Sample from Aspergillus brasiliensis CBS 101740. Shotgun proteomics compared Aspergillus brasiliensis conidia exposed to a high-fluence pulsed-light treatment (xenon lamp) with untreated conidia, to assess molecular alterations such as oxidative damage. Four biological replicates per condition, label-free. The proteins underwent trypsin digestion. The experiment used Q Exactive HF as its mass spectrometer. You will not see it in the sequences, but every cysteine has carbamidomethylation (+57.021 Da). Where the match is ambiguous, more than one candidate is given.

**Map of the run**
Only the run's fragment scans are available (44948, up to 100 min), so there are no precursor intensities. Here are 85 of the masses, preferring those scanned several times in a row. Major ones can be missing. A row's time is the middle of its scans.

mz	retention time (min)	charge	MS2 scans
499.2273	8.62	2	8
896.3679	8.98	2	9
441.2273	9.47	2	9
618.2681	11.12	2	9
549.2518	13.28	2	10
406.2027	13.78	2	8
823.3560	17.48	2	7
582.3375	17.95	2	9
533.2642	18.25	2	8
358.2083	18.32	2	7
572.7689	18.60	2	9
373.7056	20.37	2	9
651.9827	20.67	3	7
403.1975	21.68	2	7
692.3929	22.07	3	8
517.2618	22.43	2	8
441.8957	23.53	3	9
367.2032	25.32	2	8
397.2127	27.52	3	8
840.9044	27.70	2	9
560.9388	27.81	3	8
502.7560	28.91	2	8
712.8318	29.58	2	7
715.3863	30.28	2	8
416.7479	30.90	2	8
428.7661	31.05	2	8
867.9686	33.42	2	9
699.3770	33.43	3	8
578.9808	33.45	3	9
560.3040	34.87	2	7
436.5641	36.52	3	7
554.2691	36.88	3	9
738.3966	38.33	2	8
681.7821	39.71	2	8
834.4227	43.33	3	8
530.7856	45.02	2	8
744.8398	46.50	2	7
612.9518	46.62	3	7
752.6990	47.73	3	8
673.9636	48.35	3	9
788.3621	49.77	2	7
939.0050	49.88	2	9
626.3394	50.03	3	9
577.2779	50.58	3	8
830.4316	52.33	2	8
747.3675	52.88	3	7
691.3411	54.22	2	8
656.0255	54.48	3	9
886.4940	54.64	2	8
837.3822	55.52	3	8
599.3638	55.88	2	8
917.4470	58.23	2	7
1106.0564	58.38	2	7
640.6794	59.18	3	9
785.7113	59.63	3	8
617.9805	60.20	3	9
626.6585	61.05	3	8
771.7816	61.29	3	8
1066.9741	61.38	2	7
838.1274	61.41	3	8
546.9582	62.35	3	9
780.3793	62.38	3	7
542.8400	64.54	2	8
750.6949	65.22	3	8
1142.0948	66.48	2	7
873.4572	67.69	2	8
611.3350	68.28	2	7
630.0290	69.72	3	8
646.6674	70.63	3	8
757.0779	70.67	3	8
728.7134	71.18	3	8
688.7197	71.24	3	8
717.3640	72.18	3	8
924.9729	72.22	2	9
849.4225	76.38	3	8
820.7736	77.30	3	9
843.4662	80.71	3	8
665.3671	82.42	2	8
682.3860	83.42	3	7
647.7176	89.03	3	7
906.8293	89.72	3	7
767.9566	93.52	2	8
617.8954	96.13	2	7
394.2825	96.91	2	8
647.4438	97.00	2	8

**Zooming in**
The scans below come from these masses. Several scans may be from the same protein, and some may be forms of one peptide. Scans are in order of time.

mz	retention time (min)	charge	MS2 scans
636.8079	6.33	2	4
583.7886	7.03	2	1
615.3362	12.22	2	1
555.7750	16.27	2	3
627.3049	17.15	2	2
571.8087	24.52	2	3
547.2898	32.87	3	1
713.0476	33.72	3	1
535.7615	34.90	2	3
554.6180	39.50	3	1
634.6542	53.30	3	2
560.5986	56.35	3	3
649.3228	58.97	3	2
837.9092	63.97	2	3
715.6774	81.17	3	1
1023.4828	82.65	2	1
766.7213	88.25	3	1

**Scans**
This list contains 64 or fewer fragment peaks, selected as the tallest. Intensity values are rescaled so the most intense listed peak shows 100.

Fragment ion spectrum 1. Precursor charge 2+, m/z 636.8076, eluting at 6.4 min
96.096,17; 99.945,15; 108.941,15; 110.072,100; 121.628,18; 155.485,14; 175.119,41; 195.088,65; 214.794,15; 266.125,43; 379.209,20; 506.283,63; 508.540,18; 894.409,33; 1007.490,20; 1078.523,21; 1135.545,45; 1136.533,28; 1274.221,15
What it could be:
- HGALSGDEPPHR (0.99)
Source protein: Catalase-peroxidase (katG, A0A1L9UU10)
Assigned peaks:
| m/z | ion |
|---|---|
| 175.119 | y1 +R |
| 506.283 | y4 +PPH |
| 894.409 | y8 |
| 1007.490 | y9 +L |
| 1078.523 | y10 +A |
| 1135.545 | y11 +G |
| 195.088 | b2 +HG |
| 266.125 | b3 +A |
| 379.209 | b4 +L |
| 110.072 | H immonium |

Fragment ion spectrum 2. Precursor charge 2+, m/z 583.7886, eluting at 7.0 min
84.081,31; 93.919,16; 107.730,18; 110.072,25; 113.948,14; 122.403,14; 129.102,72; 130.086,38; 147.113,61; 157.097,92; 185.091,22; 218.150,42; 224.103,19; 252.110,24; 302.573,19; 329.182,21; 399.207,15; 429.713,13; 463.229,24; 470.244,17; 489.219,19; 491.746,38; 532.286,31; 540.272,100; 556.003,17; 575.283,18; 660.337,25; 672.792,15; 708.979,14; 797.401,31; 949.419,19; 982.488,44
What it could be:
- SPGGAHQWQAK (0.99)
Source protein: Catalase-peroxidase (katG, A0A1L9UU10)
Assigned peaks:
| m/z | ion |
|---|---|
| 147.113 | y1 +K |
| 218.150 | y2 +A |
| 532.286 | y4 +WQ |
| 660.337 | y5 +Q |
| 797.401 | y6 +H |
| 399.207 | y6^2+ |
| 463.229 | y8^2+ +GA |
| 982.488 | y9 +G |
| 491.746 | y9^2+ |
| 540.272 | y10^2+ +P |
| 185.091 | b2 +SP |
| 949.419 | b9 |
| 129.102 | y1-H2O |
| 130.086 | y1-NH3 |
| 329.182 | y3-NH3 |
| 224.103 | b3-H2O |
| 489.219 | b6-H2O |
| 157.097 | a2 |
| 575.283 | parent-NH3^2+ |
| 84.081 | K-NH3 immonium |
| 110.072 | H immonium |

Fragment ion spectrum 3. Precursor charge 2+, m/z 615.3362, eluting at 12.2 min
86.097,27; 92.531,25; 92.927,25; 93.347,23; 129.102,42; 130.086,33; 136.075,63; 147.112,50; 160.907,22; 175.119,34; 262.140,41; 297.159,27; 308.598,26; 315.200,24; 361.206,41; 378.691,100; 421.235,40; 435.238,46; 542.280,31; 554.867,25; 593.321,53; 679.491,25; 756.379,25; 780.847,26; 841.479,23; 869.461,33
What it could be:
- VRAEHYLVDK (0.85)
- another sequence or form (0.15)
Source protein: Catalase-peroxidase (katG, A0A1L9UU10)
Assigned peaks:
| m/z | ion |
|---|---|
| 147.112 | y1 +K |
| 262.140 | y2 +D |
| 361.206 | y3 +V |
| 593.321 | b5 |
| 297.159 | b5^2+ |
| 756.379 | b6 +Y |
| 378.691 | b6^2+ |
| 869.461 | b7 +L |
| 435.238 | b7^2+ |
| 542.280 | b9^2+ +VD |
| 129.102 | y1-H2O |
| 130.086 | y1-NH3 |
| 86.097 | L/I immonium |
| 136.075 | Y immonium |

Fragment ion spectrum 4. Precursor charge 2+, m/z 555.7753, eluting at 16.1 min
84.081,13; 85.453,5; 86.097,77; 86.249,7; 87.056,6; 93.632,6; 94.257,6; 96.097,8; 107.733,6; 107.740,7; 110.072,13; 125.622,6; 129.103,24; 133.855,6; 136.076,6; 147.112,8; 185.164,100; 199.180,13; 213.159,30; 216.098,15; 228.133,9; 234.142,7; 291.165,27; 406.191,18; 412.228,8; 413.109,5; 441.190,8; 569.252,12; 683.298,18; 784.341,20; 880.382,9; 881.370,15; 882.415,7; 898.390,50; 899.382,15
What it could be:
- VLNTNYDGSK (0.99)
Source protein: Catalase-peroxidase (katG, A0A1L9UU10)
Assigned peaks:
| m/z | ion |
|---|---|
| 147.112 | y1 +K |
| 234.142 | y2 +S |
| 291.165 | y3 +G |
| 406.191 | y4 +D |
| 569.252 | y5 +Y |
| 683.298 | y6 +N |
| 784.341 | y7 +T |
| 898.390 | y8 +N |
| 213.159 | b2 +VL |
| 129.103 | y1-H2O |
| 880.382 | y8-H2O |
| 881.370 | y8-NH3 |
| 441.190 | y8-NH3^2+ |
| 185.164 | a2 |
| 216.098 | int. NT |
| 228.133 | int. LN |
| 84.081 | K-NH3 immonium |
| 86.097 | L/I immonium |
| 87.056 | N immonium |
| 136.076 | Y immonium |

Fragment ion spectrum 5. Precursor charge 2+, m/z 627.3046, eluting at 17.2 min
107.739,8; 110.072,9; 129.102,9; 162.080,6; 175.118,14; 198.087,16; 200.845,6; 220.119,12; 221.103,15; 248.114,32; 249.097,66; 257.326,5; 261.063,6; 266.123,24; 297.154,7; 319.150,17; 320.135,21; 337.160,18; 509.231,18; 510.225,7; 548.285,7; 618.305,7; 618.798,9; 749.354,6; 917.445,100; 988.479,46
What it could be:
- QHAPASNPFER (0.99)
Source protein: Catalase-peroxidase (katG, A0A1L9UU10)
Assigned peaks:
| m/z | ion |
|---|---|
| 175.118 | y1 +R |
| 548.285 | y4 +PFE |
| 749.354 | y6 +SN |
| 917.445 | y8 +PA |
| 988.479 | y9 +A |
| 266.123 | b2 +QH |
| 337.160 | b3 +A |
| 248.114 | b2-H2O |
| 249.097 | b2-NH3 |
| 319.150 | b3-H2O |
| 320.135 | b3-NH3 |
| 110.072 | H immonium |

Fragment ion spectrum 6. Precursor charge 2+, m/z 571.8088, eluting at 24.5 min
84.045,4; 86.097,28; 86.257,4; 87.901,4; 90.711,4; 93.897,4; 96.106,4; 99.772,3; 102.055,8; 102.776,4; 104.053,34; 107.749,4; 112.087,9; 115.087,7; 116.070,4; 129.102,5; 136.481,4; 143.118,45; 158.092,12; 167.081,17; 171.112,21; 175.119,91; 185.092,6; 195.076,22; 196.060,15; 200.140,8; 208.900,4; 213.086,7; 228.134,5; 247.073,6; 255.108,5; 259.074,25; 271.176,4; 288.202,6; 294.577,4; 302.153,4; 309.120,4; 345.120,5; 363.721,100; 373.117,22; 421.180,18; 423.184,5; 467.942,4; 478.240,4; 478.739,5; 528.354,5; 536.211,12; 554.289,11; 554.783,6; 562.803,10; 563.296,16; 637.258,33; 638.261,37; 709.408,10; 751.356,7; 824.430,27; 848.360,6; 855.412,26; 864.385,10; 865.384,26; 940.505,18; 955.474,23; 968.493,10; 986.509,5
What it could be: no peptide assigned

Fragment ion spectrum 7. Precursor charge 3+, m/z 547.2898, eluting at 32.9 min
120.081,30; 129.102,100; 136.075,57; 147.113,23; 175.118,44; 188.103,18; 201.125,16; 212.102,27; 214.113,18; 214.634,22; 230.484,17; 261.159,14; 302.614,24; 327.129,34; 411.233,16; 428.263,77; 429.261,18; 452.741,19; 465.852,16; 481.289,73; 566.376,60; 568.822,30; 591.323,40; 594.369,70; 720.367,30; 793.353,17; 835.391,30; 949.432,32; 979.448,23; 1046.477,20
What it could be:
- GRPAVLPNDEYPGVR (0.99)
Source protein: Tyrosinase copper-binding domain-containing protein (ASPBRDRAFT_130999, A0A1L9UDA4)
Assigned peaks:
| m/z | ion |
|---|---|
| 175.118 | y1 +R |
| 428.263 | y4 +PGV |
| 214.634 | y4^2+ |
| 591.323 | y5 +Y |
| 720.367 | y6 +E |
| 835.391 | y7 +D |
| 949.432 | y8 +N |
| 1046.477 | y9 +P |
| 481.289 | b5 |
| 594.369 | b6 +L |
| 411.233 | y4-NH3 |
| 566.376 | a6 |
| 212.102 | int. PN |
| 327.129 | int. PND |
| 136.075 | Y immonium |

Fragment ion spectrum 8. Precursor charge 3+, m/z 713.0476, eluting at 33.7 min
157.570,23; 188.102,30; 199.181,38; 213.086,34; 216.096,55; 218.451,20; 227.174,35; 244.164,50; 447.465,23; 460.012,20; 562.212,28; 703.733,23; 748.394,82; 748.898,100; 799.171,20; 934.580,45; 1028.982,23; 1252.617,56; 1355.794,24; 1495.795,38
What it could be:
- NTEAIIPDAYDPSKKHLPK (0.60)
- another sequence or form (0.40)
Source protein: Catalase-peroxidase (katG, A0A1L9UU10), if the peptide is right
Assigned peaks:
| m/z | ion |
|---|---|
| 244.164 | y2 +PK |
| 934.580 | y8 |
| 1495.795 | y13 |
| 748.394 | y13^2+ |
| 216.096 | b2 +NT |
| 188.102 | a2 |
| 562.212 | int. PDAYD |
| 748.898 | y13^2+ isotope |

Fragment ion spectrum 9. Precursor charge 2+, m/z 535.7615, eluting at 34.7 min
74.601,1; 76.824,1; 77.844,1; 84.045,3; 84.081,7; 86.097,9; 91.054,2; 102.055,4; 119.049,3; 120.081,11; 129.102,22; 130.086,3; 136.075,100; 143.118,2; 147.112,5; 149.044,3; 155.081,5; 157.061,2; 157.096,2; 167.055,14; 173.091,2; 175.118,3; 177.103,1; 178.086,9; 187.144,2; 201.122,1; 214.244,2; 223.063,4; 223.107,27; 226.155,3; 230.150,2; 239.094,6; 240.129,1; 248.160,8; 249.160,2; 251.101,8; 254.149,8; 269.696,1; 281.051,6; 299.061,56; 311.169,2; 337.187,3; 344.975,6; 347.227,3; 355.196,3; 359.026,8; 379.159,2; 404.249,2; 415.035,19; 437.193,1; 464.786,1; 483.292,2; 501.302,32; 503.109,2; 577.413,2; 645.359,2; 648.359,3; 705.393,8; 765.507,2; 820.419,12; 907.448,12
What it could be:
- YSDGFPGVTK (0.99)
Source protein: Catalase-peroxidase (katG, A0A1L9UU10)
Assigned peaks:
| m/z | ion |
|---|---|
| 147.112 | y1 +K |
| 248.160 | y2 +T |
| 347.227 | y3 +V |
| 404.249 | y4 +G |
| 501.302 | y5 +P |
| 705.393 | y7 +GF |
| 820.419 | y8 +D |
| 907.448 | y9 +S |
| 251.101 | b2 +YS |
| 129.102 | y1-H2O |
| 130.086 | y1-NH3 |
| 230.150 | y2-H2O |
| 483.292 | y5-H2O |
| 223.107 | a2 |
| 155.081 | int. PG |
| 157.096 | int. GV |
| 201.122 | int. VT |
| 254.149 | int. PGV |
| 355.196 | int. PGVT |
| 84.081 | K-NH3 immonium |
| 120.081 | F immonium |
| 136.075 | Y immonium |

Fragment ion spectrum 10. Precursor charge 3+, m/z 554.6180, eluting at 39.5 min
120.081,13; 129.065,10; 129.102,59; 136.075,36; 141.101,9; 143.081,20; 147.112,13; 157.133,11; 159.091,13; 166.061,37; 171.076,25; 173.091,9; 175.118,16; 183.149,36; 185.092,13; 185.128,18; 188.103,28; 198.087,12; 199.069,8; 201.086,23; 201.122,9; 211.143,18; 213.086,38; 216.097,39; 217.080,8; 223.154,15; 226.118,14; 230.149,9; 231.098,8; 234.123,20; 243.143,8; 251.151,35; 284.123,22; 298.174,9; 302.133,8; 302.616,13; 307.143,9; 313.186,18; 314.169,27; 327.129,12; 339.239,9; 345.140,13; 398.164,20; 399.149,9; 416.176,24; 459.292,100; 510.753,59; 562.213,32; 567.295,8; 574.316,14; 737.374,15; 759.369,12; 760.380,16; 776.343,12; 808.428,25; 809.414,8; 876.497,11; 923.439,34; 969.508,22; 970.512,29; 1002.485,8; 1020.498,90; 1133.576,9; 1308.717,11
What it could be:
- NTEAIIPDAYDPSKK (0.99)
Source protein: Catalase-peroxidase (katG, A0A1L9UU10)
Assigned peaks:
| m/z | ion |
|---|---|
| 147.112 | y1 +K |
| 459.292 | y4 +PSK |
| 230.149 | y4^2+ |
| 574.316 | y5 +D |
| 737.374 | y6 +Y |
| 808.428 | y7 +A |
| 923.439 | y8 +D |
| 1020.498 | y9 +P |
| 510.753 | y9^2+ |
| 1133.576 | y10 +I |
| 567.295 | y10^2+ |
| 216.097 | b2 +NT |
| 345.140 | b3 +E |
| 416.176 | b4 +A |
| 129.102 | y1-H2O |
| 1002.485 | y9-H2O |
| 198.087 | b2-H2O |
| 199.069 | b2-NH3 |
| 327.129 | b3-H2O |
| 398.164 | b4-H2O |
| 399.149 | b4-NH3 |
| 188.103 | a2 |
| 157.133 | int. AI-CO |
| 173.091 | int. EA-CO |
| 183.149 | int. IP-CO |
| 185.092 | int. PS |
| 185.128 | int. AI |
| 201.086 | int. EA |
| 211.143 | int. IP |
| 213.086 | int. PD |
| 231.098 | int. TE |
| 284.123 | int. PDA |
| 302.133 | int. TEA |
| 313.186 | int. PSK |
| 314.169 | int. EAI |
| 562.213 | int. PDAYD |
| 136.075 | Y immonium |

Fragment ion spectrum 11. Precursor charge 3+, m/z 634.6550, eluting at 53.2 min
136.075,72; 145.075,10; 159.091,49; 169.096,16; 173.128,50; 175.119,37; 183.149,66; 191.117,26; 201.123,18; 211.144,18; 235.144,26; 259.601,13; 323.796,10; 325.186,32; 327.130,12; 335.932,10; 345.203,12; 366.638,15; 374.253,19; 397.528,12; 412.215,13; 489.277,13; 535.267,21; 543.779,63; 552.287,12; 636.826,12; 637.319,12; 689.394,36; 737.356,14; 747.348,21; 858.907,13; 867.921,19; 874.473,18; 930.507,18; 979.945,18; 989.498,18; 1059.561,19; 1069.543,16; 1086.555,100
What it could be:
- FAPLNSWPDNASLDKAR (0.99)
Source protein: Catalase-peroxidase (katG, A0A1L9UU10)
Assigned peaks:
| m/z | ion |
|---|---|
| 175.119 | y1 +R |
| 374.253 | y3 +KA |
| 489.277 | y4 +D |
| 689.394 | y6 +SL |
| 345.203 | y6^2+ |
| 874.473 | y8 +NA |
| 989.498 | y9 +D |
| 1086.555 | y10 +P |
| 543.779 | y10^2+ |
| 636.826 | y11^2+ +W |
| 737.356 | y13^2+ +NS |
| 535.267 | y10-NH3^2+ |
| 191.117 | a2 |
| 169.096 | int. AP |
| 173.128 | int. SL-CO |
| 183.149 | int. PL-CO |
| 201.123 | int. SL |
| 211.144 | int. PL |
| 325.186 | int. PLN |
| 327.130 | int. PDN |
| 159.091 | W immonium |

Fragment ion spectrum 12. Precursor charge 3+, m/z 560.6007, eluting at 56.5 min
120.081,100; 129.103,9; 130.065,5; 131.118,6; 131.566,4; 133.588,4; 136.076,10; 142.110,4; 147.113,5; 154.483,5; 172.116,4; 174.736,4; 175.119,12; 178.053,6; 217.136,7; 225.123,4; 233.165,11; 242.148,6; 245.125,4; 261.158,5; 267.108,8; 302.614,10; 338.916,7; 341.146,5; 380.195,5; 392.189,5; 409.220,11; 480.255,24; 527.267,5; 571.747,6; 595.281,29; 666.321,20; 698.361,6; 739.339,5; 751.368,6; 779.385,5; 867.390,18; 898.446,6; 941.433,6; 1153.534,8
What it could be:
- FLEHPDQFADAFSR (0.99)
Source protein: Catalase-peroxidase (katG, A0A1L9UU10)
Assigned peaks:
| m/z | ion |
|---|---|
| 175.119 | y1 +R |
| 409.220 | y3 +FS |
| 480.255 | y4 +A |
| 595.281 | y5 +D |
| 666.321 | y6 +A |
| 941.433 | y8 +QF |
| 1153.534 | y10 +PD |
| 261.158 | b2 +FL |
| 527.267 | b4 +EH |
| 739.339 | b6 +PD |
| 867.390 | b7 +Q |
| 245.125 | y2-NH3 |
| 392.189 | y3-NH3 |
| 233.165 | a2 |
| 267.108 | int. EH |
| 341.146 | int. PDQ |
| 380.195 | int. LEH |
| 120.081 | F immonium |

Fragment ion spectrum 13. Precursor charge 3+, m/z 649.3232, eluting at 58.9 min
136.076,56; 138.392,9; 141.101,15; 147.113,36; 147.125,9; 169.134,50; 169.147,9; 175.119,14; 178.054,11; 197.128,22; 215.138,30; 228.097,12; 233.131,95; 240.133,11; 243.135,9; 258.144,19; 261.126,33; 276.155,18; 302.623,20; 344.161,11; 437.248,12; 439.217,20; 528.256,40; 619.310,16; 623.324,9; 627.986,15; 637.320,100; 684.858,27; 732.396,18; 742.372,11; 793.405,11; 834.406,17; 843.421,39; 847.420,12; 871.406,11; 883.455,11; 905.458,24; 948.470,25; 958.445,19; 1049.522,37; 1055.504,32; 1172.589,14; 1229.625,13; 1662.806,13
What it could be:
- M[+15.9949]LTTDLSLRFDPTYEK (0.99)
Source protein: Catalase-peroxidase (katG, A0A1L9UU10)
Assigned peaks:
| m/z | ion |
|---|---|
| 147.113 | y1 +K |
| 276.155 | y2 +E |
| 439.217 | y3 +Y |
| 637.320 | y5 +PT |
| 1055.504 | y8 +RFD |
| 528.256 | y8^2+ |
| 684.858 | y11^2+ +LSL |
| 742.372 | y12^2+ +D |
| 843.421 | y14^2+ +TT |
| 261.126 | b2 +M[+15.9949]L |
| 258.144 | y2-H2O |
| 619.310 | y5-H2O |
| 834.406 | y14-H2O^2+ |
| 197.128 | b2-CH4SO |
| 344.161 | b3-H2O |
| 233.131 | a2 |
| 627.986 | parent-CH4SO^3+ |
| 215.138 | int. LT |
| 136.076 | Y immonium |

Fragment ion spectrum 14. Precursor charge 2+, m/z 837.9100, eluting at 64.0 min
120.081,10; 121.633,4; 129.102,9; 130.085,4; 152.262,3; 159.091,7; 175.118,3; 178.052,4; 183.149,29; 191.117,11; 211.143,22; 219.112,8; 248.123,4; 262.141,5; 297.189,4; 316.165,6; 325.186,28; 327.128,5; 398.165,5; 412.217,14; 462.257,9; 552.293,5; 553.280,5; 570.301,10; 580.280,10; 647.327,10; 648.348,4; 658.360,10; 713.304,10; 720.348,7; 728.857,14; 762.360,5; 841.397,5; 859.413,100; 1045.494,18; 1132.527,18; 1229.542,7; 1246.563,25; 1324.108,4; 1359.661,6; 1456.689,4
Against scan 11, this peptide measures about 227.14 Da lighter. Moved by the same mass: scan 11's y4 to 262.141 (y2 here), y6 to 462.257 (y4 here), y8 to 647.327 (y6 here), y9 to 762.360 (y7 here), y10 to 859.413 (y8 here).
What it could be:
- FAPLNSWPDNASLDK (0.99)
Source protein: Catalase-peroxidase (katG, A0A1L9UU10)
Assigned peaks:
| m/z | ion |
|---|---|
| 262.141 | y2 +DK |
| 462.257 | y4 +SL |
| 647.327 | y6 +NA |
| 762.360 | y7 +D |
| 859.413 | y8 +P |
| 1045.494 | y9 +W |
| 1132.527 | y10 +S |
| 1246.563 | y11 +N |
| 1359.661 | y12 +L |
| 1456.689 | y13 +P |
| 728.857 | y13^2+ |
| 219.112 | b2 +FA |
| 316.165 | b3 +P |
| 129.102 | y1-H2O |
| 130.085 | y1-NH3 |
| 841.397 | y8-H2O |
| 1229.542 | y11-NH3 |
| 720.348 | y13-NH3^2+ |
| 191.117 | a2 |
| 183.149 | int. PL-CO |
| 211.143 | int. PL |
| 325.186 | int. PLN |
| 327.128 | int. PDN |
| 398.165 | int. PDNA |
| 412.217 | int. PLNS |
| 120.081 | F immonium |
| 159.091 | W immonium |

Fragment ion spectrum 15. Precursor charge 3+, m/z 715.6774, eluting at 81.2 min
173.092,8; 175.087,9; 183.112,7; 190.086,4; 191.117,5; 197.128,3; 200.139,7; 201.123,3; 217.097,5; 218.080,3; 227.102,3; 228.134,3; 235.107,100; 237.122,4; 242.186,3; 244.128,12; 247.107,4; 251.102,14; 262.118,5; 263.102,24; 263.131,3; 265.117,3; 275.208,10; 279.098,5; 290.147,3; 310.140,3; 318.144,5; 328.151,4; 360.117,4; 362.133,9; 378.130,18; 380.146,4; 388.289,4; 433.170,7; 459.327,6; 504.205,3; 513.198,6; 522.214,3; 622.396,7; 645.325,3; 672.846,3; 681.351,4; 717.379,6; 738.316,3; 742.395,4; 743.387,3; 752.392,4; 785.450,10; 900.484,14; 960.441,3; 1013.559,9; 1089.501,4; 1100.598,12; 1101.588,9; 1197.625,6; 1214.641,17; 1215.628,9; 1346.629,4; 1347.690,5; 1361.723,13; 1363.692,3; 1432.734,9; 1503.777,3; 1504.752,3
What it could be:
- DFDYTAAFNSLDYYALKK (0.99)
Source protein: Catalase-peroxidase (katG, A0A1L9UU10)
Assigned peaks:
| m/z | ion |
|---|---|
| 275.208 | y2 +KK |
| 388.289 | y3 +L |
| 459.327 | y4 +A |
| 622.396 | y5 +Y |
| 785.450 | y6 +Y |
| 900.484 | y7 +D |
| 1013.559 | y8 +L |
| 1100.598 | y9 +S |
| 1214.641 | y10 +N |
| 1361.723 | y11 +F |
| 681.351 | y11^2+ |
| 1432.734 | y12 +A |
| 1503.777 | y13 +A |
| 752.392 | y13^2+ |
| 263.102 | b2 +DF |
| 378.130 | b3 +D |
| 1197.625 | y10-NH3 |
| 672.846 | y11-NH3^2+ |
| 743.387 | y13-H2O^2+ |
| 360.117 | b3-H2O |
| 235.107 | a2 |
| 173.092 | int. TA |
| 183.112 | int. SL-H2O |
| 201.123 | int. SL |
| 237.122 | int. YT-CO |
| 242.186 | int. LK |
| 244.128 | int. TAA |
| 247.107 | int. YT-H2O |
| 251.102 | int. DY-CO |
| 262.118 | int. FN |
| 265.117 | int. YT |
| 279.098 | int. DY |
| 290.147 | int. AAF |
| 362.133 | int. DYT-H2O |
| 380.146 | int. DYT |
| 513.198 | int. DYYA |

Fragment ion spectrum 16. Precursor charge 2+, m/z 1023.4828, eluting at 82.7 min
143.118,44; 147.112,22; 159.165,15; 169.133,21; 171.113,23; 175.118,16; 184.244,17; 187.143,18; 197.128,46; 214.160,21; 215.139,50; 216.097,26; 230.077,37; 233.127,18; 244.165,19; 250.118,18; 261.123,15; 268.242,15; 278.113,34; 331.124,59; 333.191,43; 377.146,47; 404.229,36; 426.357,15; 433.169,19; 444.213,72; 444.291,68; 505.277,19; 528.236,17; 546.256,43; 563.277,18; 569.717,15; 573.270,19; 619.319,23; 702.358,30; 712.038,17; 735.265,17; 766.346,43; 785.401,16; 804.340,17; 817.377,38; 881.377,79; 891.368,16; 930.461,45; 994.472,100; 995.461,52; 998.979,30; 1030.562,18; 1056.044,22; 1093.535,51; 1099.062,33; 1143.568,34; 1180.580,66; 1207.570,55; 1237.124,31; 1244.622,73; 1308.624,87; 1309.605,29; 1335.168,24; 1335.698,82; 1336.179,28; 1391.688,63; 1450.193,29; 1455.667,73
What it could be:
- LTNDFFTNVLDM[+15.9949]NTAWK (0.99)
Source protein: Catalase-peroxidase (katG, A0A1L9UU10)
Assigned peaks:
| m/z | ion |
|---|---|
| 147.112 | y1 +K |
| 333.191 | y2 +W |
| 404.229 | y3 +A |
| 505.277 | y4 +T |
| 619.319 | y5 +N |
| 766.346 | y6 +M[+15.9949] |
| 881.377 | y7 +D |
| 994.472 | y8 +L |
| 1093.535 | y9 +V |
| 1207.570 | y10 +N |
| 1308.624 | y11 +T |
| 215.139 | b2 +LT |
| 444.213 | b4 +ND |
| 702.358 | y6-CH4SO |
| 930.461 | y8-CH4SO |
| 1244.622 | y11-CH4SO |
| 1391.688 | y12-CH4SO |
| 197.128 | b2-H2O |
| 573.270 | b5-H2O |
| 187.143 | a2 |
| 331.124 | int. TND |
| 377.146 | int. NDF |

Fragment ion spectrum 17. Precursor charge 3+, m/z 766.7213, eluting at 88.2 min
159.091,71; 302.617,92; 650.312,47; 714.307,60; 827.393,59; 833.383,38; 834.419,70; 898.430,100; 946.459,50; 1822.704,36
What it could be:
- ISWADLM[+15.9949]LLAGNVALESM[+15.9949]GFK (0.90)
Source protein: Catalase-peroxidase (katG, A0A1L9UU10)
Assigned peaks:
| m/z | ion |
|---|---|
| 714.307 | y6 |
| 827.393 | y7 +L |
| 898.430 | y8 +A |
| 833.383 | b7 |
| 946.459 | b8 +L |
| 650.312 | y6-CH4SO |
| 159.091 | W immonium |

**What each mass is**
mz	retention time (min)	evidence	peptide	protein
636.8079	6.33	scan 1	HGALSGDEPPHR	katG
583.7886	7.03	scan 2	SPGGAHQWQAK	katG
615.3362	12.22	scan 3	VRAEHYLVDK	katG
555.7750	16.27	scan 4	VLNTNYDGSK	katG
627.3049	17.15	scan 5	QHAPASNPFER	katG
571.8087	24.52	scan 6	unknown	-
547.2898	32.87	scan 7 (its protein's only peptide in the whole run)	GRPAVLPNDEYPGVR	Tyrosinase copper-binding domain-containing protein (A0A1L9UDA4) (rests on one peptide)
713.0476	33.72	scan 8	NTEAIIPDAYDPSKKHLPK (uncertain)	katG, if the peptide is right
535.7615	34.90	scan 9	YSDGFPGVTK	katG
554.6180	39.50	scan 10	NTEAIIPDAYDPSKK	katG
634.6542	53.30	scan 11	FAPLNSWPDNASLDKAR	katG
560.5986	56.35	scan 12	FLEHPDQFADAFSR	katG
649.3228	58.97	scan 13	M[+15.9949]LTTDLSLRFDPTYEK	katG
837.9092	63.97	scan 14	FAPLNSWPDNASLDK	katG
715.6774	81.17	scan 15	DFDYTAAFNSLDYYALKK	katG
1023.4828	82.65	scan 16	LTNDFFTNVLDM[+15.9949]NTAWK	katG
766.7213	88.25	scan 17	ISWADLM[+15.9949]LLAGNVALESM[+15.9949]GFK	katG

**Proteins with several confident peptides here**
- Scans 1, 2, 3, 4, 5, 9, 10, 11, 12, 13, 14, 15, 16 and 17: 14 peptides of Catalase-peroxidase (katG, A0A1L9UU10). These scans cover residues 39-67, 118-134, 148-168, 201-222, 359-384, 389-404, 409-422, 616-625, 645-654 and 665-681 of its 763 residues. Scan 8 may belong here too.